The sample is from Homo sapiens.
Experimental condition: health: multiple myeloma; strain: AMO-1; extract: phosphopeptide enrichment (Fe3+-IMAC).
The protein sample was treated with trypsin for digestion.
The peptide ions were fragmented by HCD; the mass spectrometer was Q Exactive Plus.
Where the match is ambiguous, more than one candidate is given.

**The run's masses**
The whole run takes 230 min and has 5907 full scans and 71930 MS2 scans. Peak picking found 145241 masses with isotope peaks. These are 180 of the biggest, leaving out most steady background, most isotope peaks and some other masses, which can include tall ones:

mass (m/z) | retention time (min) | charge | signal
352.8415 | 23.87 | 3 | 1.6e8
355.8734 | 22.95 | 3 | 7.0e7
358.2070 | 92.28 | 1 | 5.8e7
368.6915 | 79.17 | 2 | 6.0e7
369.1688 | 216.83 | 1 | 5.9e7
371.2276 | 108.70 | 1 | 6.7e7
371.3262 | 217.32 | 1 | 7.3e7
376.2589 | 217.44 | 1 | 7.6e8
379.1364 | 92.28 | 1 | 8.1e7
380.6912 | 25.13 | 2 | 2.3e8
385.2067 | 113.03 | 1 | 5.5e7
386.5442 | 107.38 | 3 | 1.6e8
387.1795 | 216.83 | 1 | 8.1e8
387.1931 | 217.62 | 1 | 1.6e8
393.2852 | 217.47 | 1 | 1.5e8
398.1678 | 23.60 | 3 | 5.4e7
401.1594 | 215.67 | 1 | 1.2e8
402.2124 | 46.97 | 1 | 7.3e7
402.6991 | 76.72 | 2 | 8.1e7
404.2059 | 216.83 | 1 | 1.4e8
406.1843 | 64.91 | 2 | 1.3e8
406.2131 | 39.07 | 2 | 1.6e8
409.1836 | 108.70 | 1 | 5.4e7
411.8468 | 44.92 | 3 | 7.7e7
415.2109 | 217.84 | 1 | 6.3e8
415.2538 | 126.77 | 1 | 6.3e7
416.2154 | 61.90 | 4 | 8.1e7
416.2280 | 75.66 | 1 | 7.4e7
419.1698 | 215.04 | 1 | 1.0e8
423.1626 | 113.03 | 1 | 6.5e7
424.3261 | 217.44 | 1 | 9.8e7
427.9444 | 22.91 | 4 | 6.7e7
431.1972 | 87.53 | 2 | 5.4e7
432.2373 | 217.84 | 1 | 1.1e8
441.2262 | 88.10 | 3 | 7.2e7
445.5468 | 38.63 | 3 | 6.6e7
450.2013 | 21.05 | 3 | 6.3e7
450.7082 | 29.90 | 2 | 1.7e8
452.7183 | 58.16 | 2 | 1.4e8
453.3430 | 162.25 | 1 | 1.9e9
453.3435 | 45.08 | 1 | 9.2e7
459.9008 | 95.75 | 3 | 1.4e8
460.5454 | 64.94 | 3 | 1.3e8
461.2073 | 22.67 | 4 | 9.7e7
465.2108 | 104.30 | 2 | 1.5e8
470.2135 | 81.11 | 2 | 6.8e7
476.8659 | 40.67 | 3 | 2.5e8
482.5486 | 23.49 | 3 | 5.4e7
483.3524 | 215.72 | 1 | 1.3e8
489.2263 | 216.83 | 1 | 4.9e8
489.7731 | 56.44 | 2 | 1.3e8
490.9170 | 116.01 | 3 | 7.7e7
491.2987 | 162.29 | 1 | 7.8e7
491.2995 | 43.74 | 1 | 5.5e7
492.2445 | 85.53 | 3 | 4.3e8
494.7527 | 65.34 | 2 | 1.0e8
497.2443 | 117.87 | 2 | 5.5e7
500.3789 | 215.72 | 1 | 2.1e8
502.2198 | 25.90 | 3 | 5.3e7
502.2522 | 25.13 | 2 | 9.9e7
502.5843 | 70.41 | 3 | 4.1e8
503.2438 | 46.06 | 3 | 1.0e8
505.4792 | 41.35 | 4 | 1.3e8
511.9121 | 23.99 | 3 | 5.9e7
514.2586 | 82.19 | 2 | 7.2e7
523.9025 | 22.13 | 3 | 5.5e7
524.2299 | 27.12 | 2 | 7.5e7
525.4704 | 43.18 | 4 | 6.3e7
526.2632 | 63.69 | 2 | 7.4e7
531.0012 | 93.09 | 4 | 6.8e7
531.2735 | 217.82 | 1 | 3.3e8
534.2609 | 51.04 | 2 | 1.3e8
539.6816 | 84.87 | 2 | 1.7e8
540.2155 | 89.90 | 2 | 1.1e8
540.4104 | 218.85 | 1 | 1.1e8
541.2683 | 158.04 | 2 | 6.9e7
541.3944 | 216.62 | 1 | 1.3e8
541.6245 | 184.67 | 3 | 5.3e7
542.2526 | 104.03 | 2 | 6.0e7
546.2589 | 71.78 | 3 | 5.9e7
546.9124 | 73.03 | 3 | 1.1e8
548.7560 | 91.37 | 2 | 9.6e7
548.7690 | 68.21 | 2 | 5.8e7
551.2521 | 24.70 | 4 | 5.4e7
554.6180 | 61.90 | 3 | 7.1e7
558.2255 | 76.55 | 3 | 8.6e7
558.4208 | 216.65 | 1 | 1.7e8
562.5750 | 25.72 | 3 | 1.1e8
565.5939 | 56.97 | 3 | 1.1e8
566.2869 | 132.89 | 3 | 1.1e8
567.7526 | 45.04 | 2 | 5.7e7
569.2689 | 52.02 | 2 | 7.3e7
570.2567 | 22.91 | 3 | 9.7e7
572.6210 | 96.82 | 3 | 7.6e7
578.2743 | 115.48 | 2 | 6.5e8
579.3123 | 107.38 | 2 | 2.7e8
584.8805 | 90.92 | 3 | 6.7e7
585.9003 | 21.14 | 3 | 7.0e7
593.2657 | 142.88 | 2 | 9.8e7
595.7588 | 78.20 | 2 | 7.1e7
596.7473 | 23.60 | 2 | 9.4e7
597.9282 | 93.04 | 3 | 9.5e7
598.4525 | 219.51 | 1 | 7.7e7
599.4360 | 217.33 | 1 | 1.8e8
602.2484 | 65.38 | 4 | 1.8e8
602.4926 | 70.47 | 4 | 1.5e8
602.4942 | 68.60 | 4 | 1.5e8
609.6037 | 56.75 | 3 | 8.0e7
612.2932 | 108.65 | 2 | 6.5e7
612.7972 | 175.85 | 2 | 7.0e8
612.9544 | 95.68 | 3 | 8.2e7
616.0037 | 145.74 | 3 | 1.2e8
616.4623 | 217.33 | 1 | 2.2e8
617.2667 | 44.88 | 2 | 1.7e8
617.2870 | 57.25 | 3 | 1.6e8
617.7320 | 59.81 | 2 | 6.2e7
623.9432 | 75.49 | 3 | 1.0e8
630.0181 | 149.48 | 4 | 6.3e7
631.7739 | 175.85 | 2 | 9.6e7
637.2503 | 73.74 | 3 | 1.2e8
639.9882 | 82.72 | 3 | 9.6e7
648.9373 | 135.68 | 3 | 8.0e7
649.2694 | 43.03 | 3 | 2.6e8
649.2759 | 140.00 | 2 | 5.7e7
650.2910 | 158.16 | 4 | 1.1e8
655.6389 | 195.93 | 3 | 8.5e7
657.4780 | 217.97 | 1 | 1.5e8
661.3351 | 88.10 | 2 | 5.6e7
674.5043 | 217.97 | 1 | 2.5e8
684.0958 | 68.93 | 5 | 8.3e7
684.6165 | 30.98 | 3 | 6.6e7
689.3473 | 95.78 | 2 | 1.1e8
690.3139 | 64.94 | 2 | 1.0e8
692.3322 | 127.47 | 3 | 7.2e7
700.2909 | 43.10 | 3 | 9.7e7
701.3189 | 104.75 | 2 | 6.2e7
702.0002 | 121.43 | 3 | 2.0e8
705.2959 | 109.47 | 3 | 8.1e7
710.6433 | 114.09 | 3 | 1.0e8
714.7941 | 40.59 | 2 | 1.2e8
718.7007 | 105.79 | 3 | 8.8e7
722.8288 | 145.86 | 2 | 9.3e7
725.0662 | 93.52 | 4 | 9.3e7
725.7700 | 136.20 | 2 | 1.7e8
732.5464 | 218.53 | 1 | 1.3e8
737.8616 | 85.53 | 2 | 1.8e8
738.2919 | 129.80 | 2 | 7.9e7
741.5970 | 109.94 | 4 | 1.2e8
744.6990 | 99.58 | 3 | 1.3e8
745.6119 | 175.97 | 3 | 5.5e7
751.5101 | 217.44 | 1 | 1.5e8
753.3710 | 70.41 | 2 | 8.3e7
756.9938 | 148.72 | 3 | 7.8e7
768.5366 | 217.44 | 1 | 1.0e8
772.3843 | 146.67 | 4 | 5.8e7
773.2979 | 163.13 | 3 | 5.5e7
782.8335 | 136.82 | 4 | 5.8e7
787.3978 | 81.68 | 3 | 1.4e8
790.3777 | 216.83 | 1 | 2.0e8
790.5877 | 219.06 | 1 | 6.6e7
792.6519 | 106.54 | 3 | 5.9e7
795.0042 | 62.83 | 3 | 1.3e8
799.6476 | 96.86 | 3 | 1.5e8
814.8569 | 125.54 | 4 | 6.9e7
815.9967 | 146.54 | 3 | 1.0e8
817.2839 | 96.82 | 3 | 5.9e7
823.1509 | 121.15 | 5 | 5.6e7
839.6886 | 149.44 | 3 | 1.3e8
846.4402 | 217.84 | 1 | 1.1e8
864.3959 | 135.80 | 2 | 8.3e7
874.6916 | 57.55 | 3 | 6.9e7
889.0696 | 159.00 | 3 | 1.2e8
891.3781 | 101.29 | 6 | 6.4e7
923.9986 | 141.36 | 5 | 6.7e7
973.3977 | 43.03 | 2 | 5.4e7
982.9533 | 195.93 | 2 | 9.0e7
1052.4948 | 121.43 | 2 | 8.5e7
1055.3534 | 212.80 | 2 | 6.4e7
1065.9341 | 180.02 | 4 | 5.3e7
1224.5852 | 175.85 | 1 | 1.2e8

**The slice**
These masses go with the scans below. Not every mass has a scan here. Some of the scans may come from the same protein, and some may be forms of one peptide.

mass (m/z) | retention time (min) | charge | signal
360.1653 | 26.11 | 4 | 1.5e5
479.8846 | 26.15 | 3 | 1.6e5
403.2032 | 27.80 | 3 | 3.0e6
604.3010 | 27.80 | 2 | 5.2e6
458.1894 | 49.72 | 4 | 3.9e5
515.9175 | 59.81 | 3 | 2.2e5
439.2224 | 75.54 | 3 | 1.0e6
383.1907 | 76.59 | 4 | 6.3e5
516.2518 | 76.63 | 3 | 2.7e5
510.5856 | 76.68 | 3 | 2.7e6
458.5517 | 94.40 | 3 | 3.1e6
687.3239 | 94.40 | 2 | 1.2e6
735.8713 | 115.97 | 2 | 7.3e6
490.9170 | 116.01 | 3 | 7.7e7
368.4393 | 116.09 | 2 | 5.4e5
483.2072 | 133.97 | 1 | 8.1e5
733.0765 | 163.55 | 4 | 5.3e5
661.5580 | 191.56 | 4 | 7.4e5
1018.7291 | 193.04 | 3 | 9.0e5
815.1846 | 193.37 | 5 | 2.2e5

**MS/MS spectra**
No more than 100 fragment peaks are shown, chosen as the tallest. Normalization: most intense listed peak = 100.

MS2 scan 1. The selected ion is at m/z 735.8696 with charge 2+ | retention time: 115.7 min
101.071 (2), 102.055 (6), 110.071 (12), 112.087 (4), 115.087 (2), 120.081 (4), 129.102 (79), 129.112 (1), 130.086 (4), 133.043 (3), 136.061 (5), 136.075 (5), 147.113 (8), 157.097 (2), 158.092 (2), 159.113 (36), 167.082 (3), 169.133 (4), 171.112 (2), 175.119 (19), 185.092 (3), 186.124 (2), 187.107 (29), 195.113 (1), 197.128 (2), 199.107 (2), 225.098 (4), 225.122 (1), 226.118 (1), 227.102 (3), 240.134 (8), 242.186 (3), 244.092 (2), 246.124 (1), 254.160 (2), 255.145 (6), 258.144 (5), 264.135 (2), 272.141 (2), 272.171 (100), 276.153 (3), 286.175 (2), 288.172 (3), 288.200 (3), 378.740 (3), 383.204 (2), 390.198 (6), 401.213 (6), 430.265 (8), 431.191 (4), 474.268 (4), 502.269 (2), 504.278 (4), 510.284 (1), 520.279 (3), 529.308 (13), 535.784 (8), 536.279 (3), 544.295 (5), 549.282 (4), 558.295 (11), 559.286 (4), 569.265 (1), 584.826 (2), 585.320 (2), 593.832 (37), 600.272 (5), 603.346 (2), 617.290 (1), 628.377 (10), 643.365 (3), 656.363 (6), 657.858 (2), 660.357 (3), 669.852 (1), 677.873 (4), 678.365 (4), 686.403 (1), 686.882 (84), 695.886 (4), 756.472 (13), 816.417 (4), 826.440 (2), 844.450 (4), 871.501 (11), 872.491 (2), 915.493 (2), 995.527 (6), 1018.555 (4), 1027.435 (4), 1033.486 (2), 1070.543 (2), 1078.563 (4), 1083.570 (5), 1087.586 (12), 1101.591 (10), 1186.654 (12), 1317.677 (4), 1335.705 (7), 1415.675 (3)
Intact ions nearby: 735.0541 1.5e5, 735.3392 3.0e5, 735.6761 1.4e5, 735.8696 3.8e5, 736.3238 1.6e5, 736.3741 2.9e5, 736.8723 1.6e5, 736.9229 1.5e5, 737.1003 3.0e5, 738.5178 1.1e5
Assignment: SVVS[Phospho]FDKVKEPR (confidence 99%)
From: Scaffold attachment factor B1 (SAFB, Q15424)
What each peak is:
y2: 272.171
precursor-H3PO4^2: 686.882
y10-H3PO4^2: 593.832
a2: 159.113
b2: 187.107
y1: 175.119
y4: 529.308
y6: 756.472
y10-H3PO4: 1186.654
y9-H3PO4: 1087.586
y7: 871.501
b10-H3PO4: 1101.591
y5: 628.377
int(KE-H2O): 240.134
y3: 401.213
y2-NH3: 255.145
imm E: 102.055
int(KE): 258.144
y9-H3PO4^2: 544.295
imm F: 120.081
b8-H3PO4: 844.450
imm R-NH3: 112.087
y11-H3PO4^2: 643.365
y6^2: 378.740
int(EP): 227.102
y3-H2O: 383.204
y2-H2O: 254.160
b5-H3PO4: 502.269
b3: 286.175
int(EP-CO): 199.107
y1-NH3: 158.092
imm R: 129.112
b6-H3PO4: 617.290

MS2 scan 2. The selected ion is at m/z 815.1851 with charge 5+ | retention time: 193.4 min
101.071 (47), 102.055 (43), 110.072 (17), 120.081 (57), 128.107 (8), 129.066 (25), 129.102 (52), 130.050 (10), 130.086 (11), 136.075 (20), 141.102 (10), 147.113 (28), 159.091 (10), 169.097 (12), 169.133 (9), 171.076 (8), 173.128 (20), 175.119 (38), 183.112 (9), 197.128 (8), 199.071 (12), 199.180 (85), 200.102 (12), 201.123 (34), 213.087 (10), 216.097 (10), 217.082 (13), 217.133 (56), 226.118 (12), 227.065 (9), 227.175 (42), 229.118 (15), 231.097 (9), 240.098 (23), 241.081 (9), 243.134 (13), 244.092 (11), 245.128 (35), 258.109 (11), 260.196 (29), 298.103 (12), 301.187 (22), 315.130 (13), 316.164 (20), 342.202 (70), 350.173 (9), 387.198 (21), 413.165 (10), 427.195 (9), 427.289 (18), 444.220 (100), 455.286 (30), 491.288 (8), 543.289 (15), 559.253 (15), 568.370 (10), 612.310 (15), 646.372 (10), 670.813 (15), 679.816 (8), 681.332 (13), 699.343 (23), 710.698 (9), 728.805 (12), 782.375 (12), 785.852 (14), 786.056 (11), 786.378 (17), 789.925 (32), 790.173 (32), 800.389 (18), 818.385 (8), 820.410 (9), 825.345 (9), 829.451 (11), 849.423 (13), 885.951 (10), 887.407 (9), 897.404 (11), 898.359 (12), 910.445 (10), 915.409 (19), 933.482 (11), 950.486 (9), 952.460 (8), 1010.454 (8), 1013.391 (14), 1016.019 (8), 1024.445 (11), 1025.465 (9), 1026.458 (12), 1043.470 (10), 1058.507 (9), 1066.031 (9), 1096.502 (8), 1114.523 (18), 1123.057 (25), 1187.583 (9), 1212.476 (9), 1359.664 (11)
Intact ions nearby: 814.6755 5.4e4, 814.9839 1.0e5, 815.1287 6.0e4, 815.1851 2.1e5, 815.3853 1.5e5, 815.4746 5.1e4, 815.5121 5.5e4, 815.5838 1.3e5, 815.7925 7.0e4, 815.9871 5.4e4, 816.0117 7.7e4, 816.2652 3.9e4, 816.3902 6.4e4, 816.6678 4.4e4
Assignment: ILDILGETC[Carbamidomethyl]KSEPVKEESSELEQPFAQDTSS[Phospho]VGPDR at M+1 (confidence 85%); ILDILGETC[Carbamidomethyl]KSEPVKEESSELEQPFAQDTS[Phospho]SVGPDR at M+1 (confidence 10%)
From: Scaffold attachment factor B1 (SAFB, Q15424) (or a close relative)
What each peak is, assuming the first:
y4: 444.220
a2: 199.180
b3: 342.202
imm F: 120.081
imm Q: 101.071
imm E: 102.055
b2: 227.175
y1: 175.119
b4: 455.286
b20^2: 1123.057
y7-H3PO4: 699.343
y3: 387.198
int(PFA): 316.164
y9-H3PO4: 915.409
y11-H3PO4: 1114.523
y8-H3PO4: 800.389
a4: 427.289
int(PFAQD): 559.253
y5: 543.289
y6-H3PO4: 612.310
y9: 1013.391
int(AQD): 315.130
y13^2: 728.805
y8: 898.359
y10-H3PO4: 1043.470
b5: 568.370
y11: 1212.476
y7-H3PO4^2: 350.173
y4-NH3: 427.195
y13-H3PO4^2: 679.816

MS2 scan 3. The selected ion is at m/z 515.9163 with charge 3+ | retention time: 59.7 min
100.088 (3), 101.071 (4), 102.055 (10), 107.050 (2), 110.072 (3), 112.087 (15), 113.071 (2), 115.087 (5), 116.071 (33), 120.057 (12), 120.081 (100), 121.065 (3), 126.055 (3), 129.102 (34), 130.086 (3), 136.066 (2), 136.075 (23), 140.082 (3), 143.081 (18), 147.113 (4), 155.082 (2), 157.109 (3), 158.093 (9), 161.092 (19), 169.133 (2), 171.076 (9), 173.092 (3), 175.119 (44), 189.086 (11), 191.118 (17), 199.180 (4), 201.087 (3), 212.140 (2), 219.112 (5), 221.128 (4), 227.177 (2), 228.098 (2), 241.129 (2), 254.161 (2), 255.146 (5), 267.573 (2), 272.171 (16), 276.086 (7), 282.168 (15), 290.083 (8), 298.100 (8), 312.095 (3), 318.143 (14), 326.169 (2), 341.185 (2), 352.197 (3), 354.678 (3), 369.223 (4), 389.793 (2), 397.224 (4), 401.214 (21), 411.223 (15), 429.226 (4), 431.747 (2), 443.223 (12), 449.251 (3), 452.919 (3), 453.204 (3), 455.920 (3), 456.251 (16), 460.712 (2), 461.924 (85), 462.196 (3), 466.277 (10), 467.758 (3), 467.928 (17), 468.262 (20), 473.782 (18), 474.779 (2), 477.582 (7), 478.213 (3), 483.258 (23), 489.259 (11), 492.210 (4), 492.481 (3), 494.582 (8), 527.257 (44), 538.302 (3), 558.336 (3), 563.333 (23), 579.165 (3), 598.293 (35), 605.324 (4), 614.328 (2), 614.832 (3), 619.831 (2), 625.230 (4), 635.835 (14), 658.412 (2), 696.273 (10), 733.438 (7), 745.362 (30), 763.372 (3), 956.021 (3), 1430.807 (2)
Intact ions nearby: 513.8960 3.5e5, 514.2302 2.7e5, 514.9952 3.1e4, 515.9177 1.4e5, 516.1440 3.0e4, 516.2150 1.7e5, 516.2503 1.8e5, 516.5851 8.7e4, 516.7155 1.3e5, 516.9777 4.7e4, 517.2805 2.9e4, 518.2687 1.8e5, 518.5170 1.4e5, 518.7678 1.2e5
Assignment: RM[Oxidation]S[Phospho]EGRGLPPPPR (confidence 99%)
From: Scaffold attachment factor B1 (SAFB, Q15424)
What each peak is:
y1: 175.119
precursor-H3PO4^3: 483.258
y5: 563.333
y9^2: 473.782
y2: 272.171
y5^2: 282.168
imm R-NH3: 112.087
b8-H3PO4^2: 443.223
imm E: 102.055
y4: 466.277
y1-NH3: 158.093
precursor-CH4SO^3: 494.582
y7: 733.438
y2-NH3: 255.146
y3: 369.223
b8^2: 492.210
y10^2: 538.302
y1-H2O: 157.109
y4-NH3: 449.251
y3-NH3: 352.197
y2-H2O: 254.161

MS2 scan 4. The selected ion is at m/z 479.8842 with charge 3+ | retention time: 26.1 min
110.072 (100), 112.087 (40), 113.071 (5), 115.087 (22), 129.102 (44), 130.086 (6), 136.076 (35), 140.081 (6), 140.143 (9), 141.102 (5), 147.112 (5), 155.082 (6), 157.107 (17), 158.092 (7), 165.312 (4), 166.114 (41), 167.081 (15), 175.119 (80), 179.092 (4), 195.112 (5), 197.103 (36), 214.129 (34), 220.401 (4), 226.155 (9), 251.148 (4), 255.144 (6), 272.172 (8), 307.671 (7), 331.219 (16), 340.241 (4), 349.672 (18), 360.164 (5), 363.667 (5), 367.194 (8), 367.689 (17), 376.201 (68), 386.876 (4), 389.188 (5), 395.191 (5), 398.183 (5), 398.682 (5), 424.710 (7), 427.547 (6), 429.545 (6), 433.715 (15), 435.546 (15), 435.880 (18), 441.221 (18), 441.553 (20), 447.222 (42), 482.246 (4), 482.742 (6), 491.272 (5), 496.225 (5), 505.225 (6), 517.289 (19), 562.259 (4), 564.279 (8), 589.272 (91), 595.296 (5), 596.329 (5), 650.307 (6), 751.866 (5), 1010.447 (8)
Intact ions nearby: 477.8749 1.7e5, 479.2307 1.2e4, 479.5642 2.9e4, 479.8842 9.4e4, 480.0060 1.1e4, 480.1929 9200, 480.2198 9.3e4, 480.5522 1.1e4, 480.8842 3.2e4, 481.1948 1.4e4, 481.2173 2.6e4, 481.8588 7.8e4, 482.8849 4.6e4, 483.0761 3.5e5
Assignment: GRYPDHS[Phospho]VDRR (confidence 99%)
From: Scaffold attachment factor B1 (SAFB, Q15424)
What each peak is:
imm H: 110.072
b5: 589.272
y1: 175.119
y6-H3PO4^2: 376.201
precursor-H3PO4^3: 447.222
y2^2: 166.114
imm R-NH3: 112.087
b2-NH3: 197.103
imm Y: 136.076
b2: 214.129
y1-H2O: 157.107
y2: 331.219
y7-H3PO4^2: 433.715
y5-H3PO4^2: 307.671
y1-NH3: 158.092
b9-H3PO4^2: 505.225
b3-NH3: 360.164
b7-H3PO4^2+i: 398.682
b6^2: 363.667
b7-H3PO4^2: 398.183
y8-H3PO4^2: 482.246

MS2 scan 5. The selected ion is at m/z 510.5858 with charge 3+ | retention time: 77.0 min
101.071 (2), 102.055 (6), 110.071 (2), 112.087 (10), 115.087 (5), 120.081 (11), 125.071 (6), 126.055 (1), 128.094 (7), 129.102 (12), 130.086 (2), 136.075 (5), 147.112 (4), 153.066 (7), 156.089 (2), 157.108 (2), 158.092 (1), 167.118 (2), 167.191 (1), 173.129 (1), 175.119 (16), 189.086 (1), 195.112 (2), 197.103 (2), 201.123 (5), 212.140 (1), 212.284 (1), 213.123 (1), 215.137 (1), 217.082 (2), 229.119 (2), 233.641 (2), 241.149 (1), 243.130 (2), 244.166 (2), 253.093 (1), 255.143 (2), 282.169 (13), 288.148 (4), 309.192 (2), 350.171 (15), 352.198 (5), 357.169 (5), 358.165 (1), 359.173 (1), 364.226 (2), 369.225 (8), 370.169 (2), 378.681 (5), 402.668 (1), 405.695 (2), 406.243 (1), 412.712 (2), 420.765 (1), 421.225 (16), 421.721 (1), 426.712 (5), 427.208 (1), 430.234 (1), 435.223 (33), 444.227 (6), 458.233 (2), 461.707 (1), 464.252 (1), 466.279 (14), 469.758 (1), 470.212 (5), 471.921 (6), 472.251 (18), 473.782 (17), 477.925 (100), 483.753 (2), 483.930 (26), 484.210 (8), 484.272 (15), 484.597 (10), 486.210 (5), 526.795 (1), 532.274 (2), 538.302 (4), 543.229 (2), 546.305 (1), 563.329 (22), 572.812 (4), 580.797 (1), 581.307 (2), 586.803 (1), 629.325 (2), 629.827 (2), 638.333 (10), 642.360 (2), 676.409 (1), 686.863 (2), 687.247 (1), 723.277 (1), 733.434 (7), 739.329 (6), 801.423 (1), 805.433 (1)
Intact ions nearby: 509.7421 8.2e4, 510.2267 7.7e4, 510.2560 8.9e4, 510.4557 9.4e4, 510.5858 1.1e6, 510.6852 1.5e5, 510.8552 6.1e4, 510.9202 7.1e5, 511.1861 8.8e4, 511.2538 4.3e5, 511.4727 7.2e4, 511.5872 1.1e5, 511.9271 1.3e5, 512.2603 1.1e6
Compared with scan 3, the neutral mass is about 15.99 Da lighter. Shared peaks include that scan's y1, y3, y4, y5, y5^2, y7, y9^2 and y10^2. Shifted by that mass, divided by the ion's charge: scan 3's b8^2 to 484.210.
Assignment: RMS[Phospho]EGRGLPPPPR (confidence 99%)
From: Scaffold attachment factor B1 (SAFB, Q15424)
What each peak is:
precursor-H3PO4^3: 477.925
b8-H3PO4^2: 435.223
y5: 563.329
y9^2: 473.782
y1: 175.119
b6-H3PO4^2: 350.171
y4: 466.279
y5^2: 282.169
y12-H3PO4^2: 638.333
imm R-NH3: 112.087
b8^2: 484.210
y3: 369.225
y7: 733.434
imm E: 102.055
b7-H3PO4^2: 378.681
b3-H3PO4: 357.169
y3-NH3: 352.198
b4-H3PO4: 486.210
b2: 288.148
y11-H3PO4^2: 572.812
y10^2: 538.302
b9-H3PO4^2: 483.753
b10-H3PO4^2: 532.274
y2-NH3: 255.143
b5-H3PO4: 543.229
y4^2: 233.641
y1-H2O: 157.108
b12-H3PO4^2+i: 629.827
b12-H3PO4^2: 629.325
int(PP-CO): 167.118
int(PP): 195.112
b11-H3PO4^2: 580.797
y5-NH3: 546.305
y6: 676.409
y1-NH3: 158.092

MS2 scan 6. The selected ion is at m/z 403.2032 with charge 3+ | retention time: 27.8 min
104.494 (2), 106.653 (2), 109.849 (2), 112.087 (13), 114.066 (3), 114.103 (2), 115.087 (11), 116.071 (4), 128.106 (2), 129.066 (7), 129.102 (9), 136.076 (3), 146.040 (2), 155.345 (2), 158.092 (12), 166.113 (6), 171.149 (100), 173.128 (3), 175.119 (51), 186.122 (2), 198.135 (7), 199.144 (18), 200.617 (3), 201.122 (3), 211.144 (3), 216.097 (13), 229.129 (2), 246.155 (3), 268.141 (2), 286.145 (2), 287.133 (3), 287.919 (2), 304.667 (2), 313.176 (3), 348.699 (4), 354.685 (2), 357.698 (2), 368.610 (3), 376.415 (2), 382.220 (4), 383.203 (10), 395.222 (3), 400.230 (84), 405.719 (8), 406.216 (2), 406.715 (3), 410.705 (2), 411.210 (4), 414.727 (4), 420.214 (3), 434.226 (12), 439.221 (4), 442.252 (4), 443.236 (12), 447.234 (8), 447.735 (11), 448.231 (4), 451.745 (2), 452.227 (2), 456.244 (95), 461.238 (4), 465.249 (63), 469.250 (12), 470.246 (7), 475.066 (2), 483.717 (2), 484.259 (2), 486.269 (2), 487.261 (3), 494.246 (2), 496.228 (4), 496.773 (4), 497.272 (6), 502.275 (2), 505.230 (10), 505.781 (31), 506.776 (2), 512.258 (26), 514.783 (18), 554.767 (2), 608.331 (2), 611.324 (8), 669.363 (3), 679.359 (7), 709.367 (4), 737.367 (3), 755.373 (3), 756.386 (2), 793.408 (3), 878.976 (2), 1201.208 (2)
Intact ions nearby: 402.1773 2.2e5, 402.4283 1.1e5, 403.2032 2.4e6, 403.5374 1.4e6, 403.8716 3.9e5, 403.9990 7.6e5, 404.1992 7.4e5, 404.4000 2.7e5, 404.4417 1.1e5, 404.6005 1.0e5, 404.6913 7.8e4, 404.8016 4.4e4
Assignment: VVTNARS[Phospho]PGAR (confidence 95%); VVT[Phospho]NARSPGAR (confidence 5%)
From: Scaffold attachment factor B1 (SAFB, Q15424) (or a close relative)
What each peak is, assuming the first:
a2: 171.149
y9-H3PO4^2: 456.244
y4: 400.230
y1: 175.119
y10-H3PO4^2: 505.781
b2: 199.144
int(TN): 216.097
imm R-NH3: 112.087
int(TNAR): 443.236
y5-H3PO4: 469.250
y1-NH3: 158.092
y9^2: 505.230
y4-NH3: 383.203
y8-H3PO4^2: 405.719
int(GA): 129.066
y4-H2O: 382.220
y7-H3PO4^2: 348.699
y9-H2O^2: 496.228
y6-H3PO4^2: 313.176
int(TNA): 287.133
int(VT-CO): 173.128
y2: 246.155
int(VT): 201.122
y4^2: 200.617
y10^2: 554.767
y2-NH3: 229.129

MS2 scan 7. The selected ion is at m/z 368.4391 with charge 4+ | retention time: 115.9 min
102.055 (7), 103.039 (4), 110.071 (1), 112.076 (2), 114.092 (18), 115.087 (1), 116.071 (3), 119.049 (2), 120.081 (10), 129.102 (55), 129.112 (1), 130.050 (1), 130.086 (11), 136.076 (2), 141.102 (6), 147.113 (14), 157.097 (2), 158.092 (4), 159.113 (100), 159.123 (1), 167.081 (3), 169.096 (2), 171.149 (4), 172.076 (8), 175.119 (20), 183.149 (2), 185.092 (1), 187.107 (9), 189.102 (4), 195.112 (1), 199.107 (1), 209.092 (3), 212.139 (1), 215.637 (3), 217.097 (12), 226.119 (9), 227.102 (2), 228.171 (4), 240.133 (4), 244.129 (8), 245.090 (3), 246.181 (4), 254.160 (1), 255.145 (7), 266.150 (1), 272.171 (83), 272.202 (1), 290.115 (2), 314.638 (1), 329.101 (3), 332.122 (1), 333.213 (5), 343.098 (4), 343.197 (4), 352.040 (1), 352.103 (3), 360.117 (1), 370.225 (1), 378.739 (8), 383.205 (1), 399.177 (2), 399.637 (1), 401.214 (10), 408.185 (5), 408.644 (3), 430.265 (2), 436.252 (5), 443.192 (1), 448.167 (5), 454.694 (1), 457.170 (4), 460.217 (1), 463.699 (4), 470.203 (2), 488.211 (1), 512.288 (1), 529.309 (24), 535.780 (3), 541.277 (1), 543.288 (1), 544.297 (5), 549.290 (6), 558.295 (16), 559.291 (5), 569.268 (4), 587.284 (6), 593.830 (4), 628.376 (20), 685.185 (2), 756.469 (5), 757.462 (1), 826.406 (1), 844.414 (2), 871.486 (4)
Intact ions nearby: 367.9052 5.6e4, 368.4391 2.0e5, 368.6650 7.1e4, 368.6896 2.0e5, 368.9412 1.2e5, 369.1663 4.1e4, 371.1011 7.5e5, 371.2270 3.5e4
The same neutral mass as scan 1, at another charge and at about the same time. Shared peaks include that scan's b2, y1, y2, y3, y4, y5, y6 and y6^2.
Assignment: SVVS[Phospho]FDKVKEPR (confidence 99%)
From: Scaffold attachment factor B1 (SAFB, Q15424)
What each peak is:
a2: 159.113
y2: 272.171
y4: 529.309
y1: 175.119
y5: 628.376
imm F: 120.081
y3: 401.214
b2: 187.107
int(DK): 244.129
y6^2: 378.739
imm E: 102.055
y2-NH3: 255.145
y9-H3PO4^2: 544.297
y6: 756.469
y7^2: 436.252
int(DKV): 343.197
int(KV): 228.171
y10-H3PO4^2: 593.830
y1-NH3: 158.092
int(EP-H2O): 209.092
int(EP): 227.102
b2-H2O: 169.096
y2-H2O: 254.160
y6-NH3^2: 370.225
y3-H2O: 383.205
int(EP-CO): 199.107
imm R: 129.112

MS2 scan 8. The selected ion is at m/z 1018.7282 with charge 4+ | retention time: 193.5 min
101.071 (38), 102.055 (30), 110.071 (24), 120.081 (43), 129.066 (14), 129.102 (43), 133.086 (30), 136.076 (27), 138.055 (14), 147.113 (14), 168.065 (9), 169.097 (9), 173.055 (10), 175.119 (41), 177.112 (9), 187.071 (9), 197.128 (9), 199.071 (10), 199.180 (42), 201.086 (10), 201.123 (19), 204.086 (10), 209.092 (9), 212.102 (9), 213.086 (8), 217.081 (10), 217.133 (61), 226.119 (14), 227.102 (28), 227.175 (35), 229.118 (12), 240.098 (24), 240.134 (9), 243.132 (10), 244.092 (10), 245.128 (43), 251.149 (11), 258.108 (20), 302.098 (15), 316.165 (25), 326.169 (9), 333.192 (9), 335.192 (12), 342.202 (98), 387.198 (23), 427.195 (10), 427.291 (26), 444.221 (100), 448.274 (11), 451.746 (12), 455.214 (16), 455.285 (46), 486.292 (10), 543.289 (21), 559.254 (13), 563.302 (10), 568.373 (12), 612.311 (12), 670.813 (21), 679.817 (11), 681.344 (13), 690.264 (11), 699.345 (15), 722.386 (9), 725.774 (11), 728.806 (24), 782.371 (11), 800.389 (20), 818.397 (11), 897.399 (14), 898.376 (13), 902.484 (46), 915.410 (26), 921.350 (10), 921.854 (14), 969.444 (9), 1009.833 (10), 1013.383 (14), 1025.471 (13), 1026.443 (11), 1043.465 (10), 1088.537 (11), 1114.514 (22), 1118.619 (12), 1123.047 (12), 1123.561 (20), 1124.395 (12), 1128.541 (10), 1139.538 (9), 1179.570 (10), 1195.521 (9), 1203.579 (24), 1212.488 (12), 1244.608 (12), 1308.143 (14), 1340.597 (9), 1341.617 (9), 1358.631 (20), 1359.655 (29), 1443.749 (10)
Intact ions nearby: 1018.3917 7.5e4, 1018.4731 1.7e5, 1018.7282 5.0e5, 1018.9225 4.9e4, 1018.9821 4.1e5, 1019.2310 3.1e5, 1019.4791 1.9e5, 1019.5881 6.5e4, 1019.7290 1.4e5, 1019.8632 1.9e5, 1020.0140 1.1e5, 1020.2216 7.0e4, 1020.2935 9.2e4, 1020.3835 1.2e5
Assignment: ILDILGETC[Carbamidomethyl]KSEPVKEESSELEQPFAQDTSS[Phospho]VGPDR at M+1 (confidence 65%); ILDILGETC[Carbamidomethyl]KSEPVKEESSELEQPFAQDTS[Phospho]SVGPDR at M+1 (confidence 20%)
From: Scaffold attachment factor B1 (SAFB, Q15424) (or a close relative)
What each peak is, assuming the first:
y4: 444.221
b3: 342.202
b4: 455.285
imm F: 120.081
a2: 199.180
y1: 175.119
imm Q: 101.071
b2: 227.175
imm E: 102.055
a4: 427.291
y9-H3PO4: 915.410
int(PFA): 316.165
y13^2: 728.806
y3: 387.198
y11-H3PO4: 1114.514
y5: 543.289
y13-H3PO4: 1358.631
y8-H3PO4: 800.389
y7-H3PO4: 699.345
y9: 1013.383
b23^2: 1308.143
int(PFAQD): 559.254
y8: 898.376
y11: 1212.488
y6-H3PO4: 612.311
b20^2: 1123.047
b5: 568.373
y13-H3PO4^2: 679.817
y10-H3PO4: 1043.465
y4-NH3: 427.195
b10-H2O^2: 563.302
int(EPV): 326.169

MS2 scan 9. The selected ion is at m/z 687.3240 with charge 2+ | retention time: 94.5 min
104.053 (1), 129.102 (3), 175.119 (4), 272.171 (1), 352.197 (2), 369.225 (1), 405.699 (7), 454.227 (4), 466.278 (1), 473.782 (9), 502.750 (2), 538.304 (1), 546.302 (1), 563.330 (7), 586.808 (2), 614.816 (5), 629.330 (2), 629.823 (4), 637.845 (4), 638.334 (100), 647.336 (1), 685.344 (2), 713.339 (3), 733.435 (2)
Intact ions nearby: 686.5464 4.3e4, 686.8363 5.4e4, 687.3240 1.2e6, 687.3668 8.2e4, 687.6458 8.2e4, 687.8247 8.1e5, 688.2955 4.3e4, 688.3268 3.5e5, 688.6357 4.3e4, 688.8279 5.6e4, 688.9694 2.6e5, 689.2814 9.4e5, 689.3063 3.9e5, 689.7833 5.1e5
Compared with scan 5, the neutral mass is about 156.10 Da lighter. The peaks in common include that scan's y1, y3, y4, y5, y7, y9^2 and y10^2.
Assignment: MS[Phospho]EGRGLPPPPR (confidence 99%)
From: Scaffold attachment factor B1 (SAFB, Q15424)
What each peak is:
precursor-H3PO4^2: 638.334
y9^2: 473.782
y5: 563.330
b8-H3PO4^2: 405.699
y1: 175.119
b9-H3PO4^2: 454.227
b7-H3PO4: 713.339
b10-H3PO4^2: 502.750
y7: 733.435
y3-NH3: 352.197
y3: 369.225
y4: 466.278
y10^2: 538.304
imm M: 104.053
y5-NH3: 546.302
y2: 272.171

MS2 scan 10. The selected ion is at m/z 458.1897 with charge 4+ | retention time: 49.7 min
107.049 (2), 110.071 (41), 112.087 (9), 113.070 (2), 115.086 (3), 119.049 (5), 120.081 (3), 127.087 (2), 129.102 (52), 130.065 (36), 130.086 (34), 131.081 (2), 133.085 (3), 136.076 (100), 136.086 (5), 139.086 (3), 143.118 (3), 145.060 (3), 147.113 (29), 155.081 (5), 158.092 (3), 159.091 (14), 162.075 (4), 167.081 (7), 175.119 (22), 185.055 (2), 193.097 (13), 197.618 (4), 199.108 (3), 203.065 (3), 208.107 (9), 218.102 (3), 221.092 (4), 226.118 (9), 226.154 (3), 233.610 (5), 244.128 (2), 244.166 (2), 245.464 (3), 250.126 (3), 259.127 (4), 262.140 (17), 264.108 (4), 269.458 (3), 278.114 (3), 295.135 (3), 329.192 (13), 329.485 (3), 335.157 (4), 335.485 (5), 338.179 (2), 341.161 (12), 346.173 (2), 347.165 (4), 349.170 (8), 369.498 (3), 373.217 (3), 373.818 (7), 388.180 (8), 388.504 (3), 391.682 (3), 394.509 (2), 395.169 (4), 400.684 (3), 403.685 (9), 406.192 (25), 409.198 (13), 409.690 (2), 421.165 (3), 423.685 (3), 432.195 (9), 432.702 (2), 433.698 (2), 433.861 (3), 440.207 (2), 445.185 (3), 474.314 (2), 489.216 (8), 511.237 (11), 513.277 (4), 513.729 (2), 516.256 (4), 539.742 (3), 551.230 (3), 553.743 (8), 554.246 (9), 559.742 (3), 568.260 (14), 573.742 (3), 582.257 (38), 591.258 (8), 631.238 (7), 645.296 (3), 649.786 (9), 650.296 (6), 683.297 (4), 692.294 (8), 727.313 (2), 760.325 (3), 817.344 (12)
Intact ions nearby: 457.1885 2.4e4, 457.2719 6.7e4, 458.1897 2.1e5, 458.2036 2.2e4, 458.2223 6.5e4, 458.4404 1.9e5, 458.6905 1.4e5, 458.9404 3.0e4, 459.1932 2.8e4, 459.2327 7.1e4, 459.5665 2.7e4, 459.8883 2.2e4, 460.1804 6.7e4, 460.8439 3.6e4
Assignment: HGRDS[Phospho]RDGWGGYGSDK (confidence 99%)
From: Scaffold attachment factor B1 (SAFB, Q15424) (or a close relative)
What each peak is:
imm Y: 136.076
y1-H2O: 129.102
imm H: 110.071
b11-H3PO4^2: 582.257
y1-NH3: 130.086
y1: 147.113
y4: 406.192
y2: 262.140
imm W: 159.091
int(GY-CO): 193.097
b8-H3PO4^2: 432.195
imm R-NH3: 112.087
b7-H3PO4^2: 403.685
b10-H3PO4^2+i: 554.246
b10-H3PO4^2: 553.743
y4-H2O: 388.180
b13-H3PO4^2: 692.294
y3: 349.170
b11^2: 631.238
b4^2: 233.610
int(GY): 221.092
y7: 683.297
int(SD): 203.065
int(GS): 145.060
b11^3: 421.165
int(GGY): 278.114
y2-H2O: 244.128
precursor-H3PO4^4: 433.698
b6-H3PO4^2: 346.173
int(SD-H2O): 185.055

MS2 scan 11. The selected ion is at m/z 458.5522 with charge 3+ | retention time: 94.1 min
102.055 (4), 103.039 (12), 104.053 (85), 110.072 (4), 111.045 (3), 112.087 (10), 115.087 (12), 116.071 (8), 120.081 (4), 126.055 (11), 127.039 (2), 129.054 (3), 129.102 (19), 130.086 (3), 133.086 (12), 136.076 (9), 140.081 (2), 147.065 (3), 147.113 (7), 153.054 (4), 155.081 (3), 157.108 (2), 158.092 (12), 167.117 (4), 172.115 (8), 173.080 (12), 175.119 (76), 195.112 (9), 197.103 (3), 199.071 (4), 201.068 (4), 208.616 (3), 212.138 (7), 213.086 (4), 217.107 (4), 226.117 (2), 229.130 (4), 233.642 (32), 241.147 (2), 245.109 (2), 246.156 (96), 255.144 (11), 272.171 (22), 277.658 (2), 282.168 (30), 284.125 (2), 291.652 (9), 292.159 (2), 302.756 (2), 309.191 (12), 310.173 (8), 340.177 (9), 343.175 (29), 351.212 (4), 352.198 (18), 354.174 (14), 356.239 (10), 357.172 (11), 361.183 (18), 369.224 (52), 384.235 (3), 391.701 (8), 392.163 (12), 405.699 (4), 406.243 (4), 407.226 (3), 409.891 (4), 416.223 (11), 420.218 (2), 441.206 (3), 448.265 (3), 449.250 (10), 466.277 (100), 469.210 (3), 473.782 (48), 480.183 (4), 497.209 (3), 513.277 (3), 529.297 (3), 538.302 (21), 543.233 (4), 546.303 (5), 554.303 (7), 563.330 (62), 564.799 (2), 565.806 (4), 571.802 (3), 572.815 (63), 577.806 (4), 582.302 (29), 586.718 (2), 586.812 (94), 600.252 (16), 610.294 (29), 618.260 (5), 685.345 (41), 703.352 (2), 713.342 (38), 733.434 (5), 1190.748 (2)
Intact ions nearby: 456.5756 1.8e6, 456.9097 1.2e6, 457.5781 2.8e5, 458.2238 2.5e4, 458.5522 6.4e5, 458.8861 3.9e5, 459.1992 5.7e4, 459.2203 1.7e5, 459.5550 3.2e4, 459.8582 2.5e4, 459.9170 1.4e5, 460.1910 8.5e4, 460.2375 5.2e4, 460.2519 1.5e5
Same neutral mass as scan 9, in a different charge state and at about the same time. The peaks in common include scan 9's y1, y2, y3, y4, y5, y7, y9^2 and y10^2.
Assignment: MS[Phospho]EGRGLPPPPR (confidence 99%)
From: Scaffold attachment factor B1 (SAFB, Q15424)
What each peak is:
y4: 466.277
imm M: 104.053
y1: 175.119
y11-H3PO4^2: 572.815
y5: 563.330
y3: 369.224
y9^2: 473.782
b7-H3PO4: 713.342
y4^2: 233.642
y5^2: 282.168
y2: 272.171
y10^2: 538.302
y3-NH3: 352.198
b6-H3PO4: 600.252
y1-NH3: 158.092
y2-NH3: 255.144
b7-H3PO4^2: 357.172
imm R-NH3: 112.087
y4-NH3: 449.250
int(PP): 195.112
y7: 733.434
y5-NH3: 546.303
b2-H3PO4: 201.068
b8-H3PO4^2: 405.699
y3-H2O: 351.212
int(PP-CO): 167.117
imm E: 102.055
b5-H3PO4: 543.233
y4-H2O: 448.265
y10-H2O^2: 529.297
int(GRGL): 384.235
y1-H2O: 157.108

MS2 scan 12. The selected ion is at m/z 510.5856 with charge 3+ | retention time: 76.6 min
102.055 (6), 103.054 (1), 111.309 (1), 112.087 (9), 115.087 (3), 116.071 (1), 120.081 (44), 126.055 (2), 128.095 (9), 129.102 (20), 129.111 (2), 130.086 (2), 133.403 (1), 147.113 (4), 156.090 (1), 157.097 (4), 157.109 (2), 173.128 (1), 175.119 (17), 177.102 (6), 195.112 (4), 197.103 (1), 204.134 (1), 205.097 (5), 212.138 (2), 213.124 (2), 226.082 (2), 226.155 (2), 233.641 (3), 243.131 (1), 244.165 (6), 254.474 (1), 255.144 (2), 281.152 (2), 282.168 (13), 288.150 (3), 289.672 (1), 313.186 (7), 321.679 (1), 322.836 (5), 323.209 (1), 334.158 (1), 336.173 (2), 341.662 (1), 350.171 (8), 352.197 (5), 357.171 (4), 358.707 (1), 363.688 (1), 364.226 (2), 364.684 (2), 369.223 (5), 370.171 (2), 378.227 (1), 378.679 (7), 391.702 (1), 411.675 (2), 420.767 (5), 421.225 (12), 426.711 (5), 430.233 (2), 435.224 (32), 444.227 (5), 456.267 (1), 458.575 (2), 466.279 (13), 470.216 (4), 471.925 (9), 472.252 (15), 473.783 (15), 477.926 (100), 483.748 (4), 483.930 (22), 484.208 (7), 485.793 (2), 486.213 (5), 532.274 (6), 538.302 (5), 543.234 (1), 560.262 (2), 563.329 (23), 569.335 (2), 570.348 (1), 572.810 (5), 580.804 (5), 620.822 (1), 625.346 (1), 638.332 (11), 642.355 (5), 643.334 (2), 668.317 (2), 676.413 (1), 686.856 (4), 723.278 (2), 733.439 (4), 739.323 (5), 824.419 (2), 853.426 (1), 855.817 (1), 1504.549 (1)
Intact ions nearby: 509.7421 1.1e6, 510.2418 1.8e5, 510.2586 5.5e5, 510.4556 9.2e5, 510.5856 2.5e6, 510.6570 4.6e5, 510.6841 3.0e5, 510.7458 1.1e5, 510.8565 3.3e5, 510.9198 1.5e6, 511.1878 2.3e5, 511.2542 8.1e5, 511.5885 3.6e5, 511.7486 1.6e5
The same precursor as scan 5 and at about the same time. Recurring here: that scan's y4, y4^2, y5, y5^2, y6, y7, y9^2 and y10^2.
Assignment: RMS[Phospho]EGRGLPPPPR (confidence 99%)
From: Scaffold attachment factor B1 (SAFB, Q15424)
What each peak is:
precursor-H3PO4^3: 477.926
b8-H3PO4^2: 435.224
y5: 563.329
y1: 175.119
y9^2: 473.783
y4: 466.279
y5^2: 282.168
y12-H3PO4^2: 638.332
imm R-NH3: 112.087
b6-H3PO4^2: 350.171
b7-H3PO4^2: 378.679
b8^2: 484.208
imm E: 102.055
b10-H3PO4^2: 532.274
y10^2: 538.302
b11-H3PO4^2: 580.804
y3-NH3: 352.197
y3: 369.223
b4-H3PO4: 486.213
y11-H3PO4^2: 572.810
int(PP): 195.112
b3-H3PO4: 357.171
b9-H3PO4^2: 483.748
y7: 733.439
y4^2: 233.641
b2: 288.150
y1-H2O: 157.109
a1: 129.111
y2-NH3: 255.144
y6: 676.413
b5-H3PO4: 543.234
y7-NH3^2: 358.707

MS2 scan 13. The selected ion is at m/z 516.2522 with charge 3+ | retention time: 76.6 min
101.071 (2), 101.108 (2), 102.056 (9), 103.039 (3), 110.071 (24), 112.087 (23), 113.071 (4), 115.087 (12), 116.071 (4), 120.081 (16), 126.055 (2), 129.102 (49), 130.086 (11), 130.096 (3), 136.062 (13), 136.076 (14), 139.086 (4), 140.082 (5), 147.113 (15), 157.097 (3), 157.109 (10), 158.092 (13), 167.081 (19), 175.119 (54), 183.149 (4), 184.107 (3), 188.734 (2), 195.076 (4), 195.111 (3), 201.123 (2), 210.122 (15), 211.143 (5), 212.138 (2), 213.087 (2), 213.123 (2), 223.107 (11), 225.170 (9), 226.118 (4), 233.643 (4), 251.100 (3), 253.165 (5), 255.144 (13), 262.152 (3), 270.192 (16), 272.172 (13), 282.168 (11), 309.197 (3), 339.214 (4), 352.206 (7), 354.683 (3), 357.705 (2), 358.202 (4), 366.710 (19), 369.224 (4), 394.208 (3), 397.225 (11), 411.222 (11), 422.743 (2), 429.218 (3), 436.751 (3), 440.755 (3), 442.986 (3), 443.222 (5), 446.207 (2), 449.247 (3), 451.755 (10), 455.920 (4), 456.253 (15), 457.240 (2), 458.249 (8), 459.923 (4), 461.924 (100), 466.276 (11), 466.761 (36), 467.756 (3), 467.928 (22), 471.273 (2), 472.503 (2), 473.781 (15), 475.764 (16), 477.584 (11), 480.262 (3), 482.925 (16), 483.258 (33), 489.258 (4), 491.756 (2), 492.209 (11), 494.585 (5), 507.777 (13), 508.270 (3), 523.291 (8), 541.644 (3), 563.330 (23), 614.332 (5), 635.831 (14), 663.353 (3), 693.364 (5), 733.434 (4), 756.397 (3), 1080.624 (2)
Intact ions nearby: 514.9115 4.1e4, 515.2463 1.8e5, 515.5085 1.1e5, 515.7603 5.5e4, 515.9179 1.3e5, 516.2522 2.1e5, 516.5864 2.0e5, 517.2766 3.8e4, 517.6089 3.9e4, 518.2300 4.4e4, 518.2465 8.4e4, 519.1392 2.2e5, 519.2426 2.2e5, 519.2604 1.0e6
Assignment: RM[Oxidation]S[Phospho]EGRGLPPPPR at M+1 (confidence 99%)
From: Scaffold attachment factor B1 (SAFB, Q15424)
What each peak is:
y1: 175.119
precursor-H3PO4^3: 483.258
imm R-NH3: 112.087
y5: 563.330
y9^2: 473.781
y2-NH3: 255.144
y2: 272.172
y1-NH3: 158.092
y5^2: 282.168
y4: 466.276
b8^2: 492.209
y1-H2O: 157.109
imm E: 102.056
b8-H3PO4^2: 443.222
precursor-CH4SO^3: 494.585
y3: 369.224
y4^2: 233.643
y7: 733.434
y4-NH3: 449.247

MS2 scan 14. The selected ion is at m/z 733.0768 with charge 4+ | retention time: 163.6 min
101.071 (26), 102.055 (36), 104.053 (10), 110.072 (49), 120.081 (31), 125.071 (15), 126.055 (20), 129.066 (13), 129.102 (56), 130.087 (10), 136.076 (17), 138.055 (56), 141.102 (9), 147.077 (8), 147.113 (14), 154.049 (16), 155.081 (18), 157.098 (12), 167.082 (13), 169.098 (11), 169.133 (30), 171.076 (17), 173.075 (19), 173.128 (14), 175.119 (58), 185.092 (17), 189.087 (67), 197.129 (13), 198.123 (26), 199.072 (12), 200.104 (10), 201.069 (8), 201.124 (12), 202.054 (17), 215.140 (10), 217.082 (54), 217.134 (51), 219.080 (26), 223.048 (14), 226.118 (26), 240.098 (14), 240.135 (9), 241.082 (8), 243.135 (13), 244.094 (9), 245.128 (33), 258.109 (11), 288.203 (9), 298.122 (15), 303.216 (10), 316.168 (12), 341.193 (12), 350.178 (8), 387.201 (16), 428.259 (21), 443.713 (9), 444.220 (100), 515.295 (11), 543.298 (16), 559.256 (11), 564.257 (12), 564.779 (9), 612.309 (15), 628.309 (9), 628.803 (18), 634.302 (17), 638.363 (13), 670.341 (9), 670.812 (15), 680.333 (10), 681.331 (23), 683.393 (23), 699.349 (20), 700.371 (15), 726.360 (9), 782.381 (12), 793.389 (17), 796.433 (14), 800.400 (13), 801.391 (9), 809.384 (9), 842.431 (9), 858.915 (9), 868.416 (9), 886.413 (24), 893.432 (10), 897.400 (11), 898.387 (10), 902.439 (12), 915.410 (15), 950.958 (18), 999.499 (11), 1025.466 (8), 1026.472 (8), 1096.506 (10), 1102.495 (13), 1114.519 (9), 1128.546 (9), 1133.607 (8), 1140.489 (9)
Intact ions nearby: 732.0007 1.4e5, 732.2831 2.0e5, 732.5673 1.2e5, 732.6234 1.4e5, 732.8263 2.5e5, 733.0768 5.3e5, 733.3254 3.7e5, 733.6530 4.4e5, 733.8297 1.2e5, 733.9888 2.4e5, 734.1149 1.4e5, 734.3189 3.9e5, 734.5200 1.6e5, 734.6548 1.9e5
Assignment: SEPVKEESSELEQPFAQDTSS[Phospho]VGPDR at M+1 (confidence 90%); SEPVKEESSELEQPFAQDTS[Phospho]SVGPDR at M+1 (confidence 10%)
From: Scaffold attachment factor B1 (SAFB, Q15424) (or a close relative)
What each peak is, assuming the first:
y4: 444.220
a2: 189.087
y1: 175.119
b2: 217.082
imm E: 102.055
imm F: 120.081
imm Q: 101.071
b8: 886.413
y7-H3PO4: 699.349
y3: 387.201
y5: 543.298
y9-H3PO4: 915.410
y6-H3PO4: 612.309
b10: 1102.495
y8-H3PO4: 800.400
b2-H2O: 199.072
int(PFA): 316.168
int(PFAQD): 559.256
b15^2: 858.915
b6: 670.341
y11-H3PO4: 1114.519
b8-H2O: 868.416
b8^2: 443.713
y7-H3PO4^2: 350.178

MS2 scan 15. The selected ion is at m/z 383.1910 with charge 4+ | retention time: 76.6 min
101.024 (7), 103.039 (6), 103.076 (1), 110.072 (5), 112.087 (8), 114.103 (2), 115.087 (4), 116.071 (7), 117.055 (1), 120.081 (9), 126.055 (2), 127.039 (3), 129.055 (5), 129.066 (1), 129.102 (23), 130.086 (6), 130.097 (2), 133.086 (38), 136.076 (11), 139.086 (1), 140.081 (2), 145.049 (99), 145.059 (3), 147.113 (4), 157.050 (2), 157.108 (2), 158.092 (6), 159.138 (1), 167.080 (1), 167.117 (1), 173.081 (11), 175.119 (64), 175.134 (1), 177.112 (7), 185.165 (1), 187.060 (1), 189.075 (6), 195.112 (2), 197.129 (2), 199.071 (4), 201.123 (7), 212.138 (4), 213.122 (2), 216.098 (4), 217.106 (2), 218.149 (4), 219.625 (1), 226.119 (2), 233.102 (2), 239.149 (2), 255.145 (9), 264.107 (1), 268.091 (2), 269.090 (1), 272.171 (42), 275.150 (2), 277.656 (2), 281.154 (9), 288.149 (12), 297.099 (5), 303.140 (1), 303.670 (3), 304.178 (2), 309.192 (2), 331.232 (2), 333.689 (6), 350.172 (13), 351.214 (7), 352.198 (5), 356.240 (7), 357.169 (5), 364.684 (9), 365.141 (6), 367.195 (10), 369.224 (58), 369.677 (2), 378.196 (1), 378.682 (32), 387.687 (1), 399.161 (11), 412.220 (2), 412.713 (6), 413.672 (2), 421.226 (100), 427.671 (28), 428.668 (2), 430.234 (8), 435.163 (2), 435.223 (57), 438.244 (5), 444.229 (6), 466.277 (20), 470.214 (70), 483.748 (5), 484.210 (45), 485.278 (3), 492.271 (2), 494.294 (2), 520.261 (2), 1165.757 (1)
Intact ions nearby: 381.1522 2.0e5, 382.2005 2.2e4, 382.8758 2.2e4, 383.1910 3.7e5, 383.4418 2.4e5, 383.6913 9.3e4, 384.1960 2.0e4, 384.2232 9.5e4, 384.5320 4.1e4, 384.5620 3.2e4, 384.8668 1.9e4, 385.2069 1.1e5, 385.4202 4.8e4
The same neutral mass as scan 12, in a different charge state and at about the same time. The peaks in common include scan 12's b2, b8^2, y1, y3 and y4.
Assignment: RMS[Phospho]EGRGLPPPPR (confidence 99%)
From: Scaffold attachment factor B1 (SAFB, Q15424)
What each peak is:
y1: 175.119
y3: 369.224
b8-H3PO4^2: 435.223
b8^2: 484.210
y2: 272.171
b7^2: 427.671
y4: 466.277
b6-H3PO4^2: 350.172
b2: 288.149
b6^2: 399.161
y2-NH3: 255.145
imm R-NH3: 112.087
y3-H2O: 351.214
y1-NH3: 158.092
b9-H3PO4^2: 483.748
b3-H3PO4: 357.169
y3-NH3: 352.198
y1-H2O: 157.108

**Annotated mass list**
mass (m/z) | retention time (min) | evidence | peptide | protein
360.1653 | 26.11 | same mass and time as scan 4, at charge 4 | GRYPDHS[Phospho]VDRR | SAFB
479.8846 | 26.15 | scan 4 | GRYPDHS[Phospho]VDRR | SAFB
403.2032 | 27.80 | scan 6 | VVTNARS[Phospho]PGAR (site uncertain) | SAFB (or a close relative)
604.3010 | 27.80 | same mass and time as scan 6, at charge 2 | VVTNARS[Phospho]PGAR (site uncertain) | SAFB (or a close relative)
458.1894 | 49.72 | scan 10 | HGRDS[Phospho]RDGWGGYGSDK | SAFB (or a close relative)
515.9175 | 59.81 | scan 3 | RM[Oxidation]S[Phospho]EGRGLPPPPR | SAFB
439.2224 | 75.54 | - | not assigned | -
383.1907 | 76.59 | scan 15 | RMS[Phospho]EGRGLPPPPR | SAFB
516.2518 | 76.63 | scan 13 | RM[Oxidation]S[Phospho]EGRGLPPPPR at M+1 | SAFB
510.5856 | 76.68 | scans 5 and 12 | RMS[Phospho]EGRGLPPPPR | SAFB
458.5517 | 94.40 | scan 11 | MS[Phospho]EGRGLPPPPR | SAFB
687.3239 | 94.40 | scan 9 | MS[Phospho]EGRGLPPPPR | SAFB
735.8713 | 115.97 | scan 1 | SVVS[Phospho]FDKVKEPR | SAFB
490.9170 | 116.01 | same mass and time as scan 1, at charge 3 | SVVS[Phospho]FDKVKEPR | SAFB
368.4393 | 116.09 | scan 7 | SVVS[Phospho]FDKVKEPR | SAFB
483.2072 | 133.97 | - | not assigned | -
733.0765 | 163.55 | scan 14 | SEPVKEESSELEQPFAQDTSS[Phospho]VGPDR at M+1 (site uncertain) | SAFB (or a close relative)
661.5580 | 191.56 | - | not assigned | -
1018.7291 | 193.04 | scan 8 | ILDILGETC[Carbamidomethyl]KSEPVKEESSELEQPFAQDTSS[Phospho]VGPDR at M+1 (site uncertain) | SAFB (or a close relative)
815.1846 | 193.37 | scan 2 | ILDILGETC[Carbamidomethyl]KSEPVKEESSELEQPFAQDTSS[Phospho]VGPDR at M+1 (site uncertain) | SAFB (or a close relative)

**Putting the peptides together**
- Scans 1, 2, 3, 4, 5, 6, 7, 8, 9, 10, 11, 12, 13, 14 and 15: 8 peptides of Scaffold attachment factor B1 (SAFB, Q15424). These scans cover residues 217-252, 437-447, 601-612, 755-765 and 790-818 of its 915 residues. 4 of the peptides could also come from a close relative.